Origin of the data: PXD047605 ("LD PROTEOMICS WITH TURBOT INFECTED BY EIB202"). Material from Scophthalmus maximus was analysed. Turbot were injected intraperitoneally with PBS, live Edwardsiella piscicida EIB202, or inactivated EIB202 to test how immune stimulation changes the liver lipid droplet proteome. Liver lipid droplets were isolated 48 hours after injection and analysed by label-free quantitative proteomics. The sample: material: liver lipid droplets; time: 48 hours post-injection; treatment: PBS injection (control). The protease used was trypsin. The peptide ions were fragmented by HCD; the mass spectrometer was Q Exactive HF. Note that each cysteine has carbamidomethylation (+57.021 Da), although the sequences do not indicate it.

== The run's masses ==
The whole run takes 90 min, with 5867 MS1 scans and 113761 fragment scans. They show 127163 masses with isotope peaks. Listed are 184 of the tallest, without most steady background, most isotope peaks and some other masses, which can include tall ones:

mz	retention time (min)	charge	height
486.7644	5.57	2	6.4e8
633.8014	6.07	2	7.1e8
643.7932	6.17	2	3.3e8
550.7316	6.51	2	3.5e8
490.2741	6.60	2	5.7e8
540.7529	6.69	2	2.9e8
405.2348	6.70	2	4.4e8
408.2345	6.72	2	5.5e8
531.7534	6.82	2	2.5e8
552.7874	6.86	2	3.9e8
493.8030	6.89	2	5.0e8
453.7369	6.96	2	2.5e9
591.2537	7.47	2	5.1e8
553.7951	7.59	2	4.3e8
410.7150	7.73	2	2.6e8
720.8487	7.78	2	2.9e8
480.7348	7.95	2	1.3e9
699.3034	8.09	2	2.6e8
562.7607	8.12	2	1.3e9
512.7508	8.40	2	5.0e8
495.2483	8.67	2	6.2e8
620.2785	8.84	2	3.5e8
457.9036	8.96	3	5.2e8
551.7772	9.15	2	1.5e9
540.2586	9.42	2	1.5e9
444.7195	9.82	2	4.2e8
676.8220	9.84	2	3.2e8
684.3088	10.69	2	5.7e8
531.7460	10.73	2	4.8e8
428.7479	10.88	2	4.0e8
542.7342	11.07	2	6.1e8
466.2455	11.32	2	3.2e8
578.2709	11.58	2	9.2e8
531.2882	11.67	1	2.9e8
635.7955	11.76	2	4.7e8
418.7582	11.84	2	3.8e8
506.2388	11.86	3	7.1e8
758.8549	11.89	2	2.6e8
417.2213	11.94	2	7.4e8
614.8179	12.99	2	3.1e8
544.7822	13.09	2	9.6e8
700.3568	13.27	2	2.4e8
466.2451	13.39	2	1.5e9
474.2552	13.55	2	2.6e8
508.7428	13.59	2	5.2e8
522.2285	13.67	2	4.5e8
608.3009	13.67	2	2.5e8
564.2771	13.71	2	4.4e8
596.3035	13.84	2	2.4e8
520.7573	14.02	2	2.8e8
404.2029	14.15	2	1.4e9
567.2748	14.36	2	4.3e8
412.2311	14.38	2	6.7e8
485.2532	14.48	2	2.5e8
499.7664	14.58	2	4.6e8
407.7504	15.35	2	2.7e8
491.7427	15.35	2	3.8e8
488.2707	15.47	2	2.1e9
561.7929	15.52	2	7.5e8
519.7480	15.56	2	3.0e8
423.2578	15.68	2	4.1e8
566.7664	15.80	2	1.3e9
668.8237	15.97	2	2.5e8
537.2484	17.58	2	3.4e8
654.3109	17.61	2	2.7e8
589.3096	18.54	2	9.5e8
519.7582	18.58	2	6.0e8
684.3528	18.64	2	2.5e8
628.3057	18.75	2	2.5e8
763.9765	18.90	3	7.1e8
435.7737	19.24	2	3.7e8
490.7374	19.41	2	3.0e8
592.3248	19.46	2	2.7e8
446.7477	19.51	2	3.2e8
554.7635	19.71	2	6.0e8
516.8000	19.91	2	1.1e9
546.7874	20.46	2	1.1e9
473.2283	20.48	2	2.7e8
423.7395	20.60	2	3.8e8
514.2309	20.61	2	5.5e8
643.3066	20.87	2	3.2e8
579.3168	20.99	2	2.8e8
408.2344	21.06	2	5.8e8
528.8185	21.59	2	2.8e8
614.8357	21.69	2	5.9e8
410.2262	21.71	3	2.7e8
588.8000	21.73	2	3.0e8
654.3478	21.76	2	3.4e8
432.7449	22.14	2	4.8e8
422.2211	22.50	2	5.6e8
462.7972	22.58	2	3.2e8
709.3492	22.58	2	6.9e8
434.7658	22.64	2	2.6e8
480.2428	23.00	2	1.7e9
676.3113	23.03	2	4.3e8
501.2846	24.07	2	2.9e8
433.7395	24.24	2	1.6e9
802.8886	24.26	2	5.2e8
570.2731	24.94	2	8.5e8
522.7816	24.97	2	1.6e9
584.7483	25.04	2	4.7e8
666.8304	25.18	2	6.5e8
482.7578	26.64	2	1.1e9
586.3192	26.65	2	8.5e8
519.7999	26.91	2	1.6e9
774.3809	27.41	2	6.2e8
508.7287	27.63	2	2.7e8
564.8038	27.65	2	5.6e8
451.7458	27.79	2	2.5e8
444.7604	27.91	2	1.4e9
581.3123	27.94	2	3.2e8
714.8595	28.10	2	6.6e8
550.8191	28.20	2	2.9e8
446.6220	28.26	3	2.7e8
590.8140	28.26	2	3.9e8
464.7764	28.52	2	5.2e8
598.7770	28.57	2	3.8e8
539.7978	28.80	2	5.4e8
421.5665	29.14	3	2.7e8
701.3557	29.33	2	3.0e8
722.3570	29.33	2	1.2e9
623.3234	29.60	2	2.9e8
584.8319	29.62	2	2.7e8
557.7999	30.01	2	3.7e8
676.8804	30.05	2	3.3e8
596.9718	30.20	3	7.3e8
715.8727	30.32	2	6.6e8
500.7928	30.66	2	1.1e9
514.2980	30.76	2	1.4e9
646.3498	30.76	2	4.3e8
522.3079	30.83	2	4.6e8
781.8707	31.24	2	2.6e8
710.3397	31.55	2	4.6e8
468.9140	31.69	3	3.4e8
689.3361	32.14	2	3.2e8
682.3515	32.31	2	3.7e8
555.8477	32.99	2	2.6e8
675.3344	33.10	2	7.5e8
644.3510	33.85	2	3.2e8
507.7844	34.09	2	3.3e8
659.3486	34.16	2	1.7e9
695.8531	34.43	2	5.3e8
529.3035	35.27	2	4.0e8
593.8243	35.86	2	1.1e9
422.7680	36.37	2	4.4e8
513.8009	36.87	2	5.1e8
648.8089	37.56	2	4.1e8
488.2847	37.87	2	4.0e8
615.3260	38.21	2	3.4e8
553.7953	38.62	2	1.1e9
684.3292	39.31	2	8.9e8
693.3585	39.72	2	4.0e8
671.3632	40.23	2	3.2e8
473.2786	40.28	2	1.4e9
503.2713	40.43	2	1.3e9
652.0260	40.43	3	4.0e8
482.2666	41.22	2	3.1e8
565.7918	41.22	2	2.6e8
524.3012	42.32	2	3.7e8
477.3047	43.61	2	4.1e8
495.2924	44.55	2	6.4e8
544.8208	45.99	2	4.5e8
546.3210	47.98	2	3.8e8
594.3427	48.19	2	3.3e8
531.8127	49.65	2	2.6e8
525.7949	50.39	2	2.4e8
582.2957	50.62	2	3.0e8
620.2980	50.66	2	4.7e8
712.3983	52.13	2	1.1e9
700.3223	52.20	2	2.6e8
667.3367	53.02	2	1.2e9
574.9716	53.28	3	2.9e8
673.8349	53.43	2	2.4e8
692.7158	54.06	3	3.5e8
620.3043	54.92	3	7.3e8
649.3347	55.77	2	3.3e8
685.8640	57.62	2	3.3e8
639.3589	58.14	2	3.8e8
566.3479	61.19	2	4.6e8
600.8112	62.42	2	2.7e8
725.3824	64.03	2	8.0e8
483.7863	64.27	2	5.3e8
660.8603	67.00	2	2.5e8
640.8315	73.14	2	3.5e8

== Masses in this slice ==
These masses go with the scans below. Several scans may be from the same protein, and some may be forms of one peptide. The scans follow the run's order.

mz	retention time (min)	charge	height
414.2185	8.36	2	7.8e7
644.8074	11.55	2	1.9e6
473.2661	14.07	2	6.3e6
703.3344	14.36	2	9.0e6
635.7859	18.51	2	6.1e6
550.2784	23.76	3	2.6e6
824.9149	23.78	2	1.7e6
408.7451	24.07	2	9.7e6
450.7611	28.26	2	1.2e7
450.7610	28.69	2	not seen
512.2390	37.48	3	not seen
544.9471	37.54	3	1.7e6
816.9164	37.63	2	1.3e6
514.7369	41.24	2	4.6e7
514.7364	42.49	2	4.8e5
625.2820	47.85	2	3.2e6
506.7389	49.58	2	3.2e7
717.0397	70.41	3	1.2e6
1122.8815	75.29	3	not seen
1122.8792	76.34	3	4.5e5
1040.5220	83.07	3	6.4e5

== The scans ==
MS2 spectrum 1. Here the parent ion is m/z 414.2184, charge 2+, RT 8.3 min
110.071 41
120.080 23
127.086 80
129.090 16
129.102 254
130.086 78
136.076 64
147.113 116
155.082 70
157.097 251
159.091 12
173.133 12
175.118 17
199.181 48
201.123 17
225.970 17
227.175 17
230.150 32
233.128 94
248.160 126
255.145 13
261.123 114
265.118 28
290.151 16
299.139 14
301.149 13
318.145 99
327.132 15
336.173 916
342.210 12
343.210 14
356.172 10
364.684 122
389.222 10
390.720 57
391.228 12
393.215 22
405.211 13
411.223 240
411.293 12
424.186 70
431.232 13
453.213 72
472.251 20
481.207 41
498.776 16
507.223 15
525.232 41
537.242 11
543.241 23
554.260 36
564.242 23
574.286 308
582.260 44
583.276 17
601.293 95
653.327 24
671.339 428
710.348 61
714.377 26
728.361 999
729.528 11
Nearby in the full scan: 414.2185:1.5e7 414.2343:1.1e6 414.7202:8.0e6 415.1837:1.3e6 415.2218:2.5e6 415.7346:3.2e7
Top candidate: VGPYYTK [0.99]
From: Uncharacterized protein (F2P81_024421, A0A6A4RXI9)
Assigned peaks:
y6	728.36
y5++	336.17
y5	671.34
y4	574.29
a2	129.10
b2	157.10
y3	411.22
y2	248.16
y6++	364.68
y1	147.11
internal PY	261.12
internal GPY	318.15
internal PY-CO	233.13
internal GP-CO	127.09
y1-NH3	130.09
internal PYY	424.19
internal GP	155.08
imm. Y	136.08
y6-H2O	710.35
internal GPYY	481.21
internal PYYT	525.23
y2-H2O	230.15
internal YT	265.12
y5-H2O	653.33
y3-H2O	393.22
internal YY	327.13
internal YY-CO	299.14
precursor-H2O++	405.21
y6-NH3++	356.17

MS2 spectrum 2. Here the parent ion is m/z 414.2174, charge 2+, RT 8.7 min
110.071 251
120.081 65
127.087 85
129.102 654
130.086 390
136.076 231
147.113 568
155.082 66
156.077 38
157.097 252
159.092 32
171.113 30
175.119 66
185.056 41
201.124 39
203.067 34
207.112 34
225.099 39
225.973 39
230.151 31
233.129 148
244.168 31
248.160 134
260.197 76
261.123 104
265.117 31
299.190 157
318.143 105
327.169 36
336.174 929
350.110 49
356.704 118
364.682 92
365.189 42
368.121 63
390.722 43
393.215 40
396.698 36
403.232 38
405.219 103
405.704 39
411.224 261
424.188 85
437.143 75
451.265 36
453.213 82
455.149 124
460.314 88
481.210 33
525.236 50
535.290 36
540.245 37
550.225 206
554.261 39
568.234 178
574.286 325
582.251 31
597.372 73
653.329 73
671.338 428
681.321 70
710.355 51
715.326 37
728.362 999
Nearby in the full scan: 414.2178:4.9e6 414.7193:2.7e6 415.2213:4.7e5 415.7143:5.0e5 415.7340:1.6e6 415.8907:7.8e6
The same precursor as scan 1 and at about the same time. Recurring here: scan 1's y1, y2, y3, y4, y5, y5++, y6 and y6++.
Top candidate: VGPYYTK [0.99]
From: Uncharacterized protein (F2P81_024421, A0A6A4RXI9)
Assigned peaks:
y6	728.36
y5++	336.17
a2	129.10
y1	147.11
y5	671.34
y1-NH3	130.09
y4	574.29
y3	411.22
b2	157.10
imm. Y	136.08
internal PY-CO	233.13
y2	248.16
internal GPY	318.14
internal PY	261.12
y6++	364.68
internal GP-CO	127.09
internal PYY	424.19
y5-H2O	653.33
b6	681.32
internal GP	155.08
y6-H2O	710.36
internal PYYT	525.24
y3-H2O	393.22
precursor-NH3++	405.70
y5-H2O++	327.17
internal GPYY	481.21
y2-H2O	230.15
internal YT	265.12

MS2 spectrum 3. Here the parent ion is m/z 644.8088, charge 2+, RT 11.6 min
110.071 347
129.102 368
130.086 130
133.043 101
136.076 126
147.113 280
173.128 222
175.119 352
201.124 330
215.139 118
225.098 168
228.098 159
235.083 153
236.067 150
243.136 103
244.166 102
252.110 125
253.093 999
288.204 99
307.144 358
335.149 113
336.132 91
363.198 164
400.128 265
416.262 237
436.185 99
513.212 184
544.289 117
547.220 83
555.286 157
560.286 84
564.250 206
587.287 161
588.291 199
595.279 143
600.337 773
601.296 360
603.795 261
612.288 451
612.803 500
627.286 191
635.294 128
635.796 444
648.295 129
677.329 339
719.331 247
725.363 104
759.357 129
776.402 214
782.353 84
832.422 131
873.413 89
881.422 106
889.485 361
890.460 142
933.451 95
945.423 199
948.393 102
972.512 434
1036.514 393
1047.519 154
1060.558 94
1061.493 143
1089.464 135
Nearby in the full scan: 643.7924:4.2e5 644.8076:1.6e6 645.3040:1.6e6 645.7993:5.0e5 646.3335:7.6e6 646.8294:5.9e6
Top candidate: DHM(+15.99)LVIQECK [0.90]
From: T-complex protein 1 subunit epsilon (CCT5, A0A8D3DU97)
Assigned peaks:
b2	253.09
precursor-CH4SO++	612.80
b5	612.29
precursor-H2O++	635.80
y8-CH4SO	972.51
y8	1036.51
y1-H2O	129.10
y7	889.49
y2	307.14
imm. H	110.07
y5	677.33
y1	147.11
b3	400.13
y6	776.40
y4	564.25
b4	513.21
a2	225.10
y9++	587.29
b2-H2O	235.08
y1-NH3	130.09
b6	725.36
imm. C(cam)	133.04
y3	436.19
b3-CH4SO	336.13
y4-NH3	547.22

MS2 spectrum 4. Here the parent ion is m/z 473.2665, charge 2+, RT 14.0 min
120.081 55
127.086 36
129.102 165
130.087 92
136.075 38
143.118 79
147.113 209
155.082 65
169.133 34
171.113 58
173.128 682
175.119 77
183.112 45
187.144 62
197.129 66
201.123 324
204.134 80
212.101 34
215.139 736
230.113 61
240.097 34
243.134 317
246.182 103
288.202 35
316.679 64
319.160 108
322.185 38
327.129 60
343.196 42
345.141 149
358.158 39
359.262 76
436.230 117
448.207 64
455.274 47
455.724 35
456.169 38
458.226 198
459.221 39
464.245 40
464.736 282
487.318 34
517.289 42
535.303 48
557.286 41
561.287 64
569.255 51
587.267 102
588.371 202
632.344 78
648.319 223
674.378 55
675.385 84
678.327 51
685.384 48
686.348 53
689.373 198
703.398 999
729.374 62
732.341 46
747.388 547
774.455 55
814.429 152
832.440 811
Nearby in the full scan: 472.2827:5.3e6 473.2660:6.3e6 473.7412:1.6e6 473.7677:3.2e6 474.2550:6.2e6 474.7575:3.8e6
Top candidate: LEDTQLVK [0.99]
From: T-complex protein 1 subunit epsilon (CCT5, A0A8D3DU97)
Assigned peaks:
y6	703.40
y7	832.44
a2	215.14
b2	243.13
y1	147.11
y5	588.37
internal DTQL	458.23
y1-H2O	129.10
y7-H2O	814.43
internal DTQ	345.14
y2	246.18
b5	587.27
y1-NH3	130.09
y3	359.26
internal TQ	230.11
internal DTQ-H2O	327.13
b5-H2O	569.26
y6-H2O	685.38
y6-H2O++	343.20
b3	358.16
internal TQ-H2O	212.10
y4	487.32

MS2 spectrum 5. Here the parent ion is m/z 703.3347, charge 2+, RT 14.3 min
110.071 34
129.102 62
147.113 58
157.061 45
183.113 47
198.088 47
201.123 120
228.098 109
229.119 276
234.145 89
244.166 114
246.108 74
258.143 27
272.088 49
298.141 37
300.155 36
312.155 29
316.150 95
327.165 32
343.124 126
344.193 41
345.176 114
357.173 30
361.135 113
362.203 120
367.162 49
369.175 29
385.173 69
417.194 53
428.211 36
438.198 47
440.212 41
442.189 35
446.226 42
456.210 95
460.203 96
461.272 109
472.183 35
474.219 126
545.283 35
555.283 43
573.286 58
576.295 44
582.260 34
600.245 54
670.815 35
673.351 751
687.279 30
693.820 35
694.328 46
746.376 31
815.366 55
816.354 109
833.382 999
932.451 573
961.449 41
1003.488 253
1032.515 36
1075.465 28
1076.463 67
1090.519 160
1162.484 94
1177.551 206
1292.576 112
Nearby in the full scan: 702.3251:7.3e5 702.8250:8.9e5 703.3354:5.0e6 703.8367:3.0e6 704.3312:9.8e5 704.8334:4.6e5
Top candidate: LDSSAVCPDVQSK [0.99]
From: Cation-dependent mannose-6-phosphate receptor (m6pr, A0A8D3AKI9)
Assigned peaks:
y7	833.38
y6	673.35
y8	932.45
b2	229.12
y9	1003.49
y11	1177.55
y10	1090.52
b5	474.22
a2	201.12
y3	362.20
y3-NH3	345.18
internal DSSA	361.14
y12	1292.58
y7-NH3	816.35
y4	461.27
internal SSA-H2O	228.10
b3	316.15
b5-H2O	456.21
y2	234.15
internal SSA	246.11
b4-H2O	385.17
y1-H2O	129.10
y1	147.11
b6	573.29
y7-H2O	815.37
y7++	417.19
precursor-H2O++	694.33
y5	576.30
b6-H2O	555.28
a5	446.23
internal PDVQ	440.21
y3-H2O	344.19
b3-H2O	298.14
internal VCPD	472.18
internal PDV	312.16
internal SAV	258.14

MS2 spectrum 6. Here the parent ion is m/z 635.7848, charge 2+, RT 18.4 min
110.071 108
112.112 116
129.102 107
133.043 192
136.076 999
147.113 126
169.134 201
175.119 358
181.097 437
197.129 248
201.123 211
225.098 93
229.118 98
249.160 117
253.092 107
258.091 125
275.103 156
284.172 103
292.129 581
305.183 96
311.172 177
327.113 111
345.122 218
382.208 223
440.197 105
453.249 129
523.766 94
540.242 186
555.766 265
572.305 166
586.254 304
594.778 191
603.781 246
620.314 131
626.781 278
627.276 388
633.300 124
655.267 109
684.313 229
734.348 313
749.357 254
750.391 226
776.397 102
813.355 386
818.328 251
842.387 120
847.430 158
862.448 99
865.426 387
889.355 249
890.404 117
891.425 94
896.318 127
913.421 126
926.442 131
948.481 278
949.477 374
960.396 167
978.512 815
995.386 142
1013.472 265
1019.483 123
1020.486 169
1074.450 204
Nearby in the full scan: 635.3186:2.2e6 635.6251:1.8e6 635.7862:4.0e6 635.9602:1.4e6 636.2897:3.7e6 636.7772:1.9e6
Top candidate: CPSLEQYAM(+15.99)R [0.99]
From: T-complex protein 1 subunit epsilon (CCT5, A0A8D3DU97)
Assigned peaks:
imm. Y	136.08
y6	813.36
y8-CH4SO	949.48
y1	175.12
precursor-H2O++	626.78
y9++	555.77
y8	1013.47
y6-CH4SO	749.36
precursor-CH4SO++	603.78
y5	684.31
b3	345.12
a1	133.04
y7	926.44
y5-CH4SO	620.31
b2	258.09
b3-H2O	327.11
b4-H2O	440.20
y9-CH4SO++	523.77
Probable co-eluting peptide: NDENQDQITITGYEHK (3+, m/z 635.63): y1 147.11, y2 284.17, y5 633.30, y6 734.35, y7 847.43, y8 948.48

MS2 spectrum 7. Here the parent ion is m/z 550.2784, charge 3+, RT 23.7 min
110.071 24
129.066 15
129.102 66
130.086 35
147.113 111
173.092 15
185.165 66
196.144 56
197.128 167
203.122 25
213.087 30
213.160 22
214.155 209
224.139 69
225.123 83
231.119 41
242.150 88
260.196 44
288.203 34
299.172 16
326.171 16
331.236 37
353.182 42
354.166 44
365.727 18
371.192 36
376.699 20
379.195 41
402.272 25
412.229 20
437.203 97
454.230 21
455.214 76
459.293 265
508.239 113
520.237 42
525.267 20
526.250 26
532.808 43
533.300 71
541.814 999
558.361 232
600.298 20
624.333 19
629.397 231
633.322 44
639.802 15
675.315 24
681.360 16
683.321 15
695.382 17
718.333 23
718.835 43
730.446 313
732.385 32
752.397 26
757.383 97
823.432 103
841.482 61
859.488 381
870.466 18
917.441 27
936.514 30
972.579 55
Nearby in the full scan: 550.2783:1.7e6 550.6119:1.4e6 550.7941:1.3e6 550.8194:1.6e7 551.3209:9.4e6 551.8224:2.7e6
Top candidate: KVDM(+15.99)GQLEVLSEER [0.90]
From: Cation-dependent mannose-6-phosphate receptor (m6pr, A0A8D3AKI9)
Assigned peaks:
y5	633.32
y4	520.24
y6	732.39
b8	917.44
b6	675.32
b11-NH3++	600.30
b3-NH3	326.17

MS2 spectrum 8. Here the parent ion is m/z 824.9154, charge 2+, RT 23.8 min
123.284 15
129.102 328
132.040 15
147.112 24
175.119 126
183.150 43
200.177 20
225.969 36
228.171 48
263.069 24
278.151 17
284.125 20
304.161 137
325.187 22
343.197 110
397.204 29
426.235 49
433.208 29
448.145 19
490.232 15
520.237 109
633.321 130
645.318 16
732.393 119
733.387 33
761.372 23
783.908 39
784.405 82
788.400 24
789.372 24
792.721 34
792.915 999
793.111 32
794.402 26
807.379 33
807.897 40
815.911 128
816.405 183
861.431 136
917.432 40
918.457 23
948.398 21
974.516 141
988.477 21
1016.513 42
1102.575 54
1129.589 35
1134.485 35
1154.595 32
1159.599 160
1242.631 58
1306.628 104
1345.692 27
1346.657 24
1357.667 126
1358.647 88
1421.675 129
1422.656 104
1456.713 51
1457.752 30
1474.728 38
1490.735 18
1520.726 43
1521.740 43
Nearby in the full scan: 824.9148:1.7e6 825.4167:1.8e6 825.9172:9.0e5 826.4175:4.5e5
The same neutral mass as scan 7, at another charge and at about the same time. The peaks in common include that scan's b8, y4, y5 and y6.
Top candidate: KVDM(+15.99)GQLEVLSEER [0.99]
From: Cation-dependent mannose-6-phosphate receptor (m6pr, A0A8D3AKI9)
Assigned peaks:
precursor-CH4SO++	792.92
precursor-NH3++	816.41
y10	1159.60
y8	974.52
y2	304.16
y7	861.43
y5	633.32
y12	1421.68
precursor-H2O++	815.91
y1	175.12
y12-CH4SO	1357.67
y6	732.39
b3	343.20
y4	520.24
y11	1306.63
y11-CH4SO	1242.63
y9	1102.58
b13-H2O	1456.71
b4-CH4SO	426.24
b2	228.17
y13 isotope	1521.74
y13	1520.73
b9	1016.51
b8	917.43
b13	1474.73
b10	1129.59
y3	433.21
b12	1345.69
b7	788.40
internal DM(+15.99)	263.07
b3-H2O	325.19
a2	200.18
y11-NH3++	645.32
b4	490.23

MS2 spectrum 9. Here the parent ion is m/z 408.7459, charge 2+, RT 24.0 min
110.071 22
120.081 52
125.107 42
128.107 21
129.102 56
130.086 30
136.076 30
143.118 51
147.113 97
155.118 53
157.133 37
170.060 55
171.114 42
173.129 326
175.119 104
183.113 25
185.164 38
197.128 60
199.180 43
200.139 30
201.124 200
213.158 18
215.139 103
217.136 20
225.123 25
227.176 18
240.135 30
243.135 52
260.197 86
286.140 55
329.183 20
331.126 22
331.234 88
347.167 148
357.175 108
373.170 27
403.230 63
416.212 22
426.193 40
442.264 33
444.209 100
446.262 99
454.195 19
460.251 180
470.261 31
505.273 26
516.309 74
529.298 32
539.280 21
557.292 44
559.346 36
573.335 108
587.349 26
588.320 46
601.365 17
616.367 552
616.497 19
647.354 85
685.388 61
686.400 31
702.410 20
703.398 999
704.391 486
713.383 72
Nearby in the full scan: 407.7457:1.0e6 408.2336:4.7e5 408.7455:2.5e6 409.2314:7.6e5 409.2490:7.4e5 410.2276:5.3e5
Top candidate: LSGIDALK [0.99]
From: T-complex protein 1 subunit epsilon (CCT5, A0A8D3DU97)
Assigned peaks:
y7	703.40
y6	616.37
a2	173.13
b2	201.12
internal GIDA	357.18
y4	446.26
y1	147.11
y3	331.23
y2	260.20
y7-H2O	685.39
y1-H2O	129.10
internal GID	286.14
internal GI-CO	143.12
b6	557.29
internal GI	171.11
y5	559.35
a6	529.30
y1-NH3	130.09
b3-H2O	240.14
internal SGID	373.17
b2-H2O	183.11
b6-H2O	539.28

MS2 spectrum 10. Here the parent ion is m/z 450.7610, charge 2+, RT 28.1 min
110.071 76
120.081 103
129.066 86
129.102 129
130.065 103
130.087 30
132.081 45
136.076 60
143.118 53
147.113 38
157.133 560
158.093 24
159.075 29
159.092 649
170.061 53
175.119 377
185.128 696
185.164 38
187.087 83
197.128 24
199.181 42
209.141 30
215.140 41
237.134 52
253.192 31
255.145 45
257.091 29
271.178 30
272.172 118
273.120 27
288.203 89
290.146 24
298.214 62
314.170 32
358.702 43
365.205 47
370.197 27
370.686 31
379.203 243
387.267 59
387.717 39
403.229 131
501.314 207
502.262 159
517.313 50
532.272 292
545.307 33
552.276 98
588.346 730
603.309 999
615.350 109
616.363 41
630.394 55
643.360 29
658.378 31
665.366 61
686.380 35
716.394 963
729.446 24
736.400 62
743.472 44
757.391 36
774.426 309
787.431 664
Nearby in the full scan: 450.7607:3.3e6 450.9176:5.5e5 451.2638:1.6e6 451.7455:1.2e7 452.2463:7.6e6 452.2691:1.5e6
Top candidate: IAIAELDR [0.99]
From: T-complex protein 1 subunit epsilon (CCT5, A0A8D3DU97)
Assigned peaks:
y5	603.31
y6	716.39
b2	185.13
y7	787.43
a2	157.13
y1	175.12
y4	532.27
y3	403.23
b3	298.21
y6++	358.70
internal IAE	314.17
y2-NH3	273.12
y1-NH3	158.09
y2	290.15

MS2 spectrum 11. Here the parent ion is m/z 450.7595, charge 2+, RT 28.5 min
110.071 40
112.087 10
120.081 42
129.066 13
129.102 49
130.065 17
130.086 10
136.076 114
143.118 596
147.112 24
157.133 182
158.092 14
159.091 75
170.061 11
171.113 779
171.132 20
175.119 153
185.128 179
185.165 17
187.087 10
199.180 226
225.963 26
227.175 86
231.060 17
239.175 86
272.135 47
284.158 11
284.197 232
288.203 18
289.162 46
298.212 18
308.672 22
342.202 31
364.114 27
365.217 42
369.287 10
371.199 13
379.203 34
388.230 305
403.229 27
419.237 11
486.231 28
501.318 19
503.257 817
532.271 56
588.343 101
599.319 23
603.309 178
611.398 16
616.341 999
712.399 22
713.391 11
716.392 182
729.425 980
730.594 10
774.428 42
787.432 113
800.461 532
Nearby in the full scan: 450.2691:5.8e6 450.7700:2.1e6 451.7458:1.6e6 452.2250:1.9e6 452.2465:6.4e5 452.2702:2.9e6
Same precursor as scan 10 and at about the same time. Shared peaks include that scan's b2, b3, y1, y3, y4, y5, y6 and y7.
Top candidate: IAIAELDR [0.90]
From: T-complex protein 1 subunit epsilon (CCT5, A0A8D3DU97)
Assigned peaks:
a2	157.13
y6	716.39
b2	185.13
y5	603.31
y1	175.12
y7	787.43
y4	532.27
y2-H2O	272.14
y3	403.23
b3	298.21
y1-NH3	158.09
imm. R-NH3	112.09
Probable co-eluting peptide: VALLDVNR (2+, m/z 450.27): b2 171.11, b3 284.20, y2 289.16, y3 388.23, y4 503.26, y5 616.34, y6 729.43, y7 800.46

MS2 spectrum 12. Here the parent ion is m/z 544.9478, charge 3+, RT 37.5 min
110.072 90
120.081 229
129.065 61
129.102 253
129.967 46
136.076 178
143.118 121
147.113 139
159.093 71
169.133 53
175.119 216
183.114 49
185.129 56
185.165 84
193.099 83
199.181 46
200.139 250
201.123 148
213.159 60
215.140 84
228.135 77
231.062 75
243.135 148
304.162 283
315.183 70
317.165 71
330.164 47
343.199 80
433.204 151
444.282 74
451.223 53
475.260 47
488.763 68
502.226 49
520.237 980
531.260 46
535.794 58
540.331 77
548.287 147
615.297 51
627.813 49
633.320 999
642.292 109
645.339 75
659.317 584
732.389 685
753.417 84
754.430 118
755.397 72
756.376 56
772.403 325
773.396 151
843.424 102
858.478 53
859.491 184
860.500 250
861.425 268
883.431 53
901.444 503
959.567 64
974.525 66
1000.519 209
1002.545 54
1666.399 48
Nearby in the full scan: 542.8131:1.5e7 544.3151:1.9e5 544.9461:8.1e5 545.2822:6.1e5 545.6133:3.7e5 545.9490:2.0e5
Relative to scan 7, this peptide measures about 15.99 Da lighter. The peaks in common include scan 7's y4, y5 and y6. Moved by the same mass: that scan's b6 to 659.32, b8 to 901.44.
Top candidate: KVDMGQLEVLSEER [0.99]
From: Cation-dependent mannose-6-phosphate receptor (m6pr, A0A8D3AKI9)
Assigned peaks:
y5	633.32
y4	520.24
y6	732.39
b6	659.32
b8	901.44
b7	772.40
y2	304.16
y7	861.43
y1	175.12
b9	1000.52
y3	433.20
internal LS	201.12
internal LE	243.14
b6-NH3	642.29
y7-H2O	843.42
internal LE-CO	215.14
internal VL-CO	185.17
b3	343.20
y5++	317.17
y8	974.53
internal VL	213.16
b8-H2O	883.43
b8++	451.22
y4-H2O	502.23
internal LS-H2O	183.11
b6++	330.16
b5	531.26

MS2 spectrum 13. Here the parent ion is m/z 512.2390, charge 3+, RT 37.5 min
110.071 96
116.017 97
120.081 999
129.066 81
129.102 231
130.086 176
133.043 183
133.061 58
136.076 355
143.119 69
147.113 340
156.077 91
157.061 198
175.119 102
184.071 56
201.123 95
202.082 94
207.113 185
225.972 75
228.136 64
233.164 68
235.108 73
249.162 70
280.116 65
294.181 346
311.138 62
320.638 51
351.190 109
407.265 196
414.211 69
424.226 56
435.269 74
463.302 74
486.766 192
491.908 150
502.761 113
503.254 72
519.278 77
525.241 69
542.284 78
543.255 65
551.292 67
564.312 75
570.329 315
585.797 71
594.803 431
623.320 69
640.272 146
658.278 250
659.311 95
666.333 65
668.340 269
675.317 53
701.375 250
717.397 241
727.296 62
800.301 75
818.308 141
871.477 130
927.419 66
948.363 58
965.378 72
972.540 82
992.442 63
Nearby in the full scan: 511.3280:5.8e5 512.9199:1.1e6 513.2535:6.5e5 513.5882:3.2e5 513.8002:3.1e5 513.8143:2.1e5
Top candidate: EREQDCFYLFK [0.99]
From: Cation-dependent mannose-6-phosphate receptor (m6pr, A0A8D3AKI9)
Assigned peaks:
imm. F	120.08
imm. Y	136.08
y2	294.18
y1	147.11
y4	570.33
b5	658.28
y5	717.40
y1-H2O	129.10
y3	407.27
imm. C(cam)	133.04
y1-NH3	130.09
b5-H2O	640.27
b6	818.31
b6-H2O	800.30
b7	965.38
b4-H2O	525.24
internal REQ	414.21
b4	543.26
internal FY	311.14
internal FYL	424.23
b5-H2O++	320.64

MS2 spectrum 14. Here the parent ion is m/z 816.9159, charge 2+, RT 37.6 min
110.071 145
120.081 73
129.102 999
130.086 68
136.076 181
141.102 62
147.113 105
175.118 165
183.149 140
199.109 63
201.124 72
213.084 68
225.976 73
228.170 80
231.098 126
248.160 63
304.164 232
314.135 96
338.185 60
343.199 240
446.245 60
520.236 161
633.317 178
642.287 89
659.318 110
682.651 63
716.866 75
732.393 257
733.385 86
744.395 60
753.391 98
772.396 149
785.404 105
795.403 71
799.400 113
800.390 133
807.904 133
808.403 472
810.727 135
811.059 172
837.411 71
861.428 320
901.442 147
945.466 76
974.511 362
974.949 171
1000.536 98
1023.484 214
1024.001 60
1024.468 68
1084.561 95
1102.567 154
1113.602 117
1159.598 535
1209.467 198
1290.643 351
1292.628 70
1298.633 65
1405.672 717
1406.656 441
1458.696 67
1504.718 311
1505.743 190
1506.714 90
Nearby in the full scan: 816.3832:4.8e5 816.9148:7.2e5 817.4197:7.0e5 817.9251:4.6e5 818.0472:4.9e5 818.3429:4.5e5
Same neutral mass as scan 12, in a different charge state and at about the same time. The peaks in common include that scan's b8, y1, y2, y4, y5, y6, y7 and y8.
Top candidate: KVDMGQLEVLSEER [0.99]
From: Cation-dependent mannose-6-phosphate receptor (m6pr, A0A8D3AKI9)
Assigned peaks:
y12	1405.67
y10	1159.60
precursor-NH3++	808.40
y8	974.51
y11	1290.64
y7	861.43
y13	1504.72
y6	732.39
b3	343.20
y2	304.16
y5	633.32
y1	175.12
y4	520.24
y9	1102.57
b7	772.40
b8	901.44
precursor-H2O++	807.90
b10	1113.60
b6	659.32
y9-H2O	1084.56
b6-NH3	642.29
b2	228.17
internal LS	201.12
b13	1458.70

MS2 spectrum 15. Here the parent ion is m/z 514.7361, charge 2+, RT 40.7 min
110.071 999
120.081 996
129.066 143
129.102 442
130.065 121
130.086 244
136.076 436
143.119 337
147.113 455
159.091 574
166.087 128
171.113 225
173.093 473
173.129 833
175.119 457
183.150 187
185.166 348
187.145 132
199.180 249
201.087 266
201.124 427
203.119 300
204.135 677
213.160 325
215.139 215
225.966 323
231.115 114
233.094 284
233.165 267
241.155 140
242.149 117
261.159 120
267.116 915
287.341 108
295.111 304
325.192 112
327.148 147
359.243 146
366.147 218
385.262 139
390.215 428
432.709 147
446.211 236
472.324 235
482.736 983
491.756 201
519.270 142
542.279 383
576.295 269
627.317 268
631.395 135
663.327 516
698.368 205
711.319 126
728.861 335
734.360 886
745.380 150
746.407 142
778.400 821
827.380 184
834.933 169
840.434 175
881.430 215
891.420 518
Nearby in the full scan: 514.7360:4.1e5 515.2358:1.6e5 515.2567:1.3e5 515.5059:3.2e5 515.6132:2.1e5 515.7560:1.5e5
Top candidate: M(+15.99)FASWWGK [0.99]
From: Uncharacterized protein (F2P81_024421, A0A6A4RXI9)
Assigned peaks:
imm. F	120.08
precursor-CH4SO++	482.74
a2	267.12
y6	734.36
y2	204.14
imm. W	159.09
y5	663.33
y1	147.11
y1-H2O	129.10
y3	390.22
b2	295.11
y4	576.30
y1-NH3	130.09
b3	366.15
y7	881.43
y7-NH3++	432.71
b2-CH4SO	231.12

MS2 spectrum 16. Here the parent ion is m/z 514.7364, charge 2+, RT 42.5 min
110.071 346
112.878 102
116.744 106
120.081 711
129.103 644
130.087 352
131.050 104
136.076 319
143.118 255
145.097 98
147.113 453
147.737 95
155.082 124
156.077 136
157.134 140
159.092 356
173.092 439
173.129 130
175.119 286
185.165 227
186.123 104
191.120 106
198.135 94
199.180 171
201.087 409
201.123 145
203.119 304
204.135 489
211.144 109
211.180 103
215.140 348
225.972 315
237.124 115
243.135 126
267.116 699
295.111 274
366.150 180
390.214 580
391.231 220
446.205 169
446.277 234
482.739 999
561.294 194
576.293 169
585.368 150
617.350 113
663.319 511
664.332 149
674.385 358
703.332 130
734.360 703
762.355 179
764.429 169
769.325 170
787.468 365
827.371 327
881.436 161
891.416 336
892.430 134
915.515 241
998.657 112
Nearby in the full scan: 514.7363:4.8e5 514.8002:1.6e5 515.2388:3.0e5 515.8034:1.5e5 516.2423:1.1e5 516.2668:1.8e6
The same precursor as scan 15, but 2 min later. Recurring here: that scan's b3, y1, y2, y3, y4, y5, y6 and y7.
Top candidate: M(+15.99)FASWWGK [0.99]
From: Uncharacterized protein (F2P81_024421, A0A6A4RXI9)
Assigned peaks:
precursor-CH4SO++	482.74
imm. F	120.08
y6	734.36
a2	267.12
y1-H2O	129.10
y3	390.21
y5	663.32
y2	204.14
y1	147.11
imm. W	159.09
y1-NH3	130.09
b2	295.11
b3	366.15
y4	576.29
y7	881.44
y2-H2O	186.12

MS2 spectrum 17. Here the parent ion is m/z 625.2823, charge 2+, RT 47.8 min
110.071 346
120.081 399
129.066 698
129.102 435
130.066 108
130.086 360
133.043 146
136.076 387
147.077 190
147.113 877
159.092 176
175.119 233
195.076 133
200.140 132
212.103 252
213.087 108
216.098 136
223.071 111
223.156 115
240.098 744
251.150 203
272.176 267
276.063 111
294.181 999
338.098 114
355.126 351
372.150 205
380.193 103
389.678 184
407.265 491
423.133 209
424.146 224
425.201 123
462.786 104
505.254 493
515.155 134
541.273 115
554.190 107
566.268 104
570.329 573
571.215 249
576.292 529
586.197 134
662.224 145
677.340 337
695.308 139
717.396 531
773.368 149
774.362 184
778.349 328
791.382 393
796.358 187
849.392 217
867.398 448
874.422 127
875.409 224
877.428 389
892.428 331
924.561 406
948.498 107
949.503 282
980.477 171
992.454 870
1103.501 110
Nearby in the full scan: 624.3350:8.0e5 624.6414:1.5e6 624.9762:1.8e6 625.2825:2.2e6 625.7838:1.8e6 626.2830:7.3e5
Compared with scan 13, this peptide measures about 285.15 Da lighter. Recurring here: scan 13's y1, y2, y3, y4 and y5.
Top candidate: EQDCFYLFK [0.99]
From: Cation-dependent mannose-6-phosphate receptor (m6pr, A0A8D3AKI9)
Assigned peaks:
y2	294.18
y1	147.11
y7	992.45
b2-H2O	240.10
y4	570.33
y5	717.40
y3	407.27
y1-H2O	129.10
imm. F	120.08
y6	877.43
imm. Y	136.08
y1-NH3	130.09
b3-H2O	355.13
internal DCF	423.13
imm. C(cam)	133.04
b5-H2O	662.22
internal DCFY	586.20
b4-H2O	515.16
internal DC	276.06
Probable co-eluting peptide: HLEWETALTNTAGCLR (3+, m/z 624.64): y1 175.12, b2 251.15, b3 380.19, y4 505.25, b4 566.27, y5 576.29, y6 677.34, y7 791.38, b6 796.36, b7 867.40, y8 892.43, b8 980.48

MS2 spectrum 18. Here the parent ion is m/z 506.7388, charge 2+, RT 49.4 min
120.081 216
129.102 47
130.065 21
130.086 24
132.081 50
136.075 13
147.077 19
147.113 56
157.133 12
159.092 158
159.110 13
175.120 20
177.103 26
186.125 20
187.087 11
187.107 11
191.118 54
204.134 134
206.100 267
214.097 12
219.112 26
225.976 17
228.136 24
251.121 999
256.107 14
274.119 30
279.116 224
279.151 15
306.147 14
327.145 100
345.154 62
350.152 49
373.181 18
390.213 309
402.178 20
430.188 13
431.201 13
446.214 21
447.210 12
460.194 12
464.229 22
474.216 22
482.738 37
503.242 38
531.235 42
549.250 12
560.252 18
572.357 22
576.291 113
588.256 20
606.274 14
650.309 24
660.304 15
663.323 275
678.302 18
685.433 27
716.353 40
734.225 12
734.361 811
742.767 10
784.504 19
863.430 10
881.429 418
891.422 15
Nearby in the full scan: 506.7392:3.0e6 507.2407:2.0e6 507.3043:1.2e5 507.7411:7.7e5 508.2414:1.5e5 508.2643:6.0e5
Relative to scan 15, this peptide measures about 15.99 Da lighter. The peaks in common include scan 15's y1, y2, y3, y4, y5, y6 and y7. Shifted by that mass: that scan's b2 to 279.12, b3 to 350.15.
Top candidate: MFASWWGK [0.99]
From: Uncharacterized protein (F2P81_024421, A0A6A4RXI9)
Assigned peaks:
a2	251.12
y6	734.36
y7	881.43
y3	390.21
y5	663.32
b2	279.12
imm. F	120.08
imm. W	159.09
y2	204.13
y4	576.29
internal ASW-H2O	327.15
internal ASW	345.15
y1	147.11
internal FA-CO	191.12
b3	350.15
y1-H2O	129.10
internal ASWW	531.24
y6-H2O	716.35
internal SW	274.12
internal FA	219.11
y1-NH3	130.09
y2-H2O	186.13
internal SW-H2O	256.11
internal FAS	306.15
internal WWG	430.19
internal SWW	460.19
y2-NH3	187.11

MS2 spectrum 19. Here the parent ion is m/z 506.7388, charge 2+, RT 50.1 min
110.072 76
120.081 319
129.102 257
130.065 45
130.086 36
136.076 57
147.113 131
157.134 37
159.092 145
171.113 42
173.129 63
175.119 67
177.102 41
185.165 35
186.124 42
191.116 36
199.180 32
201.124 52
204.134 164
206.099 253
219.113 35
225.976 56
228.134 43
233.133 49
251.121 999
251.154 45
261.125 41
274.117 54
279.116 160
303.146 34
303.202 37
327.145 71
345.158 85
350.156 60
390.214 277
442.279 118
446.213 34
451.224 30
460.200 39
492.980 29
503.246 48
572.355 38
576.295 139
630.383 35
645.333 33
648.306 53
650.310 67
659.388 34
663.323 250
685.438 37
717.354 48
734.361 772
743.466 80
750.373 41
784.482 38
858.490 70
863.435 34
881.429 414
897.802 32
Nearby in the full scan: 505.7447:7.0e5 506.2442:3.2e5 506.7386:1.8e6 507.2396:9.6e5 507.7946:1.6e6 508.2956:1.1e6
Same precursor as scan 18. Recurring here: that scan's b3, y1, y2, y3, y4, y5, y6 and y7.
Top candidate: MFASWWGK [0.99]
From: Uncharacterized protein (F2P81_024421, A0A6A4RXI9)
Assigned peaks:
a2	251.12
y6	734.36
y7	881.43
imm. F	120.08
y3	390.21
y1-H2O	129.10
y5	663.32
y2	204.13
b2	279.12
imm. W	159.09
y4	576.30
y1	147.11
internal ASW	345.16
internal ASW-H2O	327.15
b3	350.16
internal SW	274.12
y2-H2O	186.12
internal SWW	460.20
internal FA-CO	191.12
y1-NH3	130.09
internal FA	219.11

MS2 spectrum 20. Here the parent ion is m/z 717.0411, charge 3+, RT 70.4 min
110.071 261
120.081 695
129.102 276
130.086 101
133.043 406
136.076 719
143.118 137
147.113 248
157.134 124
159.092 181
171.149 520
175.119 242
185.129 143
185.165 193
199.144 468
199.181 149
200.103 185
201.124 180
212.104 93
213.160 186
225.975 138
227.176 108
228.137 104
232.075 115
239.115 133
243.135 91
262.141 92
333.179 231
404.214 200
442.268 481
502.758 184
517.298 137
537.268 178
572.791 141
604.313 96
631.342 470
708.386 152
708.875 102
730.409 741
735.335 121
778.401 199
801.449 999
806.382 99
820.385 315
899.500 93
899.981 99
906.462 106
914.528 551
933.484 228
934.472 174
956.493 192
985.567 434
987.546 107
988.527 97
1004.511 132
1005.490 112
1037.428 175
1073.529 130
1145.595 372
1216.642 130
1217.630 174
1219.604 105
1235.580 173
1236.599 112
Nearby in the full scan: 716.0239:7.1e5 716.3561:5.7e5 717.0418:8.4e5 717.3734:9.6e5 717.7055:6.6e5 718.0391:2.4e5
Top candidate: VVYGGGASEIACALAVNLAADK [0.90]
From: T-complex protein 1 subunit epsilon (CCT5, A0A8D3DU97)
Assigned peaks:
y8	801.45
y7	730.41
imm. Y	136.08
y9	914.53
a2	171.15
y6	631.34
b2	199.14
y10	985.57
imm. C(cam)	133.04
y11	1145.60
b9	820.39
y1-H2O	129.10
y1	147.11
y3	333.18
b10	933.48
y4	404.21
b13	1235.58
internal IA	185.13
y5	517.30
b11	1004.51
y12	1216.64
internal IA-CO	157.13
internal AC	232.08
internal NL	228.14
y1-NH3	130.09
b7	604.31
y2	262.14
internal EI	243.14

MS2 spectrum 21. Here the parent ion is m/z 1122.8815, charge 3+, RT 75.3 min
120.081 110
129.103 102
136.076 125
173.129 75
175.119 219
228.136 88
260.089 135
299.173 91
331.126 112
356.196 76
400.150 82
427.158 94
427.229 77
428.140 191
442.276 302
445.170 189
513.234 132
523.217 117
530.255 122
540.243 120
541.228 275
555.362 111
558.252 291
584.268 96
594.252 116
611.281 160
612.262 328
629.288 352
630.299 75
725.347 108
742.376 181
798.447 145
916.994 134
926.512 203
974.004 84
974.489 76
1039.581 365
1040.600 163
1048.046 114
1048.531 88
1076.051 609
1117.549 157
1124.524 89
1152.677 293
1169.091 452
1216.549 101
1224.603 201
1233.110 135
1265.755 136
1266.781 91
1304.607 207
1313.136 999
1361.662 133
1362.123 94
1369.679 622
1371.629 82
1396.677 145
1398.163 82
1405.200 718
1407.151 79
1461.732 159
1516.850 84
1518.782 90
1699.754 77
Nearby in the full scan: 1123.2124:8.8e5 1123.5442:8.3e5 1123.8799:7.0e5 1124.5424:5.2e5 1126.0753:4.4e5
Top candidate: SN(+0.98)GANLAICQWGFDDEANHLLLQNELPAVR [0.95]
From: T-complex protein 1 subunit epsilon (CCT5, A0A8D3DU97)
Assigned peaks:
y22++	1313.14
y24++	1405.20
y23++	1369.68
y19++	1076.05
y20++	1169.09
y9	1039.58
b7	629.29
b7-NH3	612.26
y4	442.28
y10	1152.68
b6	558.25
b6-NH3	541.23
y1	175.12
y22-NH3++	1304.61
y8	926.51
y21-NH3++	1224.60
b5-NH3	428.14
b5	445.17
b8	742.38
b7-H2O	611.28
y25++	1461.73
y24-NH3++	1396.68
y7	798.45
y11	1265.76
b3	260.09
y21++	1233.11
a6	530.26
b6-H2O	540.24
b4	331.13
y5	555.36
imm. F	120.08
b8-NH3	725.35
b11	1216.55
b5-H2O	427.16
internal ANL	299.17
internal NL	228.14
y17++	974.00
y13	1516.85
internal LQN	356.20

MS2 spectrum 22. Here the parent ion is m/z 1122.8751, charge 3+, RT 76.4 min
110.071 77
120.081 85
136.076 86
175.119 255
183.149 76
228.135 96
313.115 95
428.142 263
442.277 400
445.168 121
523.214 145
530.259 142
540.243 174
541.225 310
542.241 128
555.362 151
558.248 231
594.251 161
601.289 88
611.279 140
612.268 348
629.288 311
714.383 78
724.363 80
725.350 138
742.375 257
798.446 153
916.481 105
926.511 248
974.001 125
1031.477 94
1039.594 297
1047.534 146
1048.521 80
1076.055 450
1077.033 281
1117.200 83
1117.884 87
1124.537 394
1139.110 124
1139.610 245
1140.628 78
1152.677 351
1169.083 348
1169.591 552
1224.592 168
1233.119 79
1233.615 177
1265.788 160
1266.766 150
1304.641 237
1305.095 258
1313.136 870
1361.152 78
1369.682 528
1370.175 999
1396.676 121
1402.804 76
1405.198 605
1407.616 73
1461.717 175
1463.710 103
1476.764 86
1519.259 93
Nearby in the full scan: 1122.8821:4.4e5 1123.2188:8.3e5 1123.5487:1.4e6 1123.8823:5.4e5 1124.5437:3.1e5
The same precursor as scan 21. The peaks in common include scan 21's y17++, y19++, y20++, y21++, y22++, y23++, y24++ and y25++.
Top candidate: SN(+0.98)GANLAICQWGFDDEANHLLLQNELPAVR [0.95]
From: T-complex protein 1 subunit epsilon (CCT5, A0A8D3DU97)
Assigned peaks:
y23++ isotope	1370.18
y22++	1313.14
y24++	1405.20
y20++ isotope	1169.59
y23++	1369.68
y19++	1076.06
y4	442.28
y10	1152.68
y20++	1169.08
b7-NH3	612.27
b7	629.29
b6-NH3	541.23
y9	1039.59
b5-NH3	428.14
b8	742.38
y1	175.12
y8	926.51
y22-NH3++	1304.64
b6	558.25
y21++ isotope	1233.62
y25++	1461.72
b6-H2O	540.24
y21-NH3++	1224.59
y7	798.45
y5	555.36
y18++	1047.53
a6	530.26
b7-H2O	611.28
b8-NH3	725.35
y17++	974.00
b5	445.17
y24-NH3++	1396.68
y16++	916.48
internal NL	228.14
b4-H2O	313.12
imm. F	120.08
precursor-NH3+++	1117.20
b8-H2O	724.36
y21++	1233.12
a8	714.38
y23-NH3++	1361.15
imm. H	110.07
y12	1402.80

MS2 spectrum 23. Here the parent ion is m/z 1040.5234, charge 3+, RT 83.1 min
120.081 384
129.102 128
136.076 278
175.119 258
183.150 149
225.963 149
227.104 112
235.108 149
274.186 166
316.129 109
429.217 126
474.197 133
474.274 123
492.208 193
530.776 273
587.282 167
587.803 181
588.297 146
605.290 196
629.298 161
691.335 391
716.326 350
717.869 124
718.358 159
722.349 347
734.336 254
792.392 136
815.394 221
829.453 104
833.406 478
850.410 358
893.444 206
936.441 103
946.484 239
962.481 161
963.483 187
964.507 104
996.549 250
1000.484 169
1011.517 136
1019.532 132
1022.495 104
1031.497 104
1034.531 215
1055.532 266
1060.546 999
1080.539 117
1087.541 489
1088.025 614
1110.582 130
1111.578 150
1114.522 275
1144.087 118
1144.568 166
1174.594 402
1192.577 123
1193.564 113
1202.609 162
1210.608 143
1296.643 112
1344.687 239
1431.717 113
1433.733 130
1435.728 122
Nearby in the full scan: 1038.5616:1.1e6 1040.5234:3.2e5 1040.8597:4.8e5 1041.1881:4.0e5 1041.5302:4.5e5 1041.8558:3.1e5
Top candidate: SFADALEVIPM(+15.99)ALAENSGLNPIQTM(+15.99)AEVR [0.99]
From: T-complex protein 1 subunit epsilon (CCT5, A0A8D3DU97)
Assigned peaks:
y9	1060.55
y20++	1087.54
b8	833.41
y10	1174.59
imm. F	120.08
y7	850.41
b7-H2O	716.33
y6	722.35
y9++	530.78
y20-CH4SO++	1055.53
y1	175.12
b7	734.34
y9-CH4SO	996.55
y12	1344.69
b9	946.48
b8-H2O	815.39
precursor-H2O+++	1034.53
b6	605.29
b5	492.21
y8	963.48
y10++	587.80
b6-H2O	587.28
y2	274.19
internal PM(+15.99)ALAE	629.30
y27+++	962.48
b2	235.11
b5-H2O	474.20
internal IPM(+15.99)A	429.22
y4	474.27
y21++	1144.09
y13	1431.72

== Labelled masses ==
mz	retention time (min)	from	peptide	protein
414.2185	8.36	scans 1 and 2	VGPYYTK	Uncharacterized protein (A0A6A4RXI9)
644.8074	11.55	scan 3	DHM(+15.99)LVIQECK	CCT5
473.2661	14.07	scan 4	LEDTQLVK	CCT5
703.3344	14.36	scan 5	LDSSAVCPDVQSK	m6pr
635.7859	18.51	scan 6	CPSLEQYAM(+15.99)R	CCT5
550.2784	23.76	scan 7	KVDM(+15.99)GQLEVLSEER	m6pr
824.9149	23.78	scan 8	KVDM(+15.99)GQLEVLSEER	m6pr
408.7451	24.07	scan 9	LSGIDALK	CCT5
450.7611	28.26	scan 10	IAIAELDR	CCT5
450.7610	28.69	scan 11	IAIAELDR	CCT5
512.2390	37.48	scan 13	EREQDCFYLFK	m6pr
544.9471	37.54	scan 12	KVDMGQLEVLSEER	m6pr
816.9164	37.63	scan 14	KVDMGQLEVLSEER	m6pr
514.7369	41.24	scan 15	M(+15.99)FASWWGK	Uncharacterized protein (A0A6A4RXI9)
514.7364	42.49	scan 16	M(+15.99)FASWWGK	Uncharacterized protein (A0A6A4RXI9)
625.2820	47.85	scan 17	EQDCFYLFK	m6pr
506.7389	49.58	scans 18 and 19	MFASWWGK	Uncharacterized protein (A0A6A4RXI9)
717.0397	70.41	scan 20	VVYGGGASEIACALAVNLAADK	CCT5
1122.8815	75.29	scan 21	SN(+0.98)GANLAICQWGFDDEANHLLLQNELPAVR	CCT5
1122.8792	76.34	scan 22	SN(+0.98)GANLAICQWGFDDEANHLLLQNELPAVR	CCT5
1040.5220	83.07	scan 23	SFADALEVIPM(+15.99)ALAENSGLNPIQTM(+15.99)AEVR	CCT5

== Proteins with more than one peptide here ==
- Scans 1, 2, 15, 16, 18 and 19: 2 peptides of Uncharacterized protein (F2P81_024421, A0A6A4RXI9). These scans cover residues 121-135 of its 166 residues.
- Scans 3, 4, 6, 9, 10, 11, 20, 21, 22 and 23: 8 peptides of T-complex protein 1 subunit epsilon (CCT5, A0A8D3DU97). These scans cover residues 50-57, 165-172, 241-248, 316-345, 391-400 and 440-500 of its 563 residues.
- Scans 5, 7, 8, 12, 13, 14 and 17: 4 peptides of Cation-dependent mannose-6-phosphate receptor (m6pr, A0A8D3AKI9). These scans cover residues 153-190 of its 282 residues.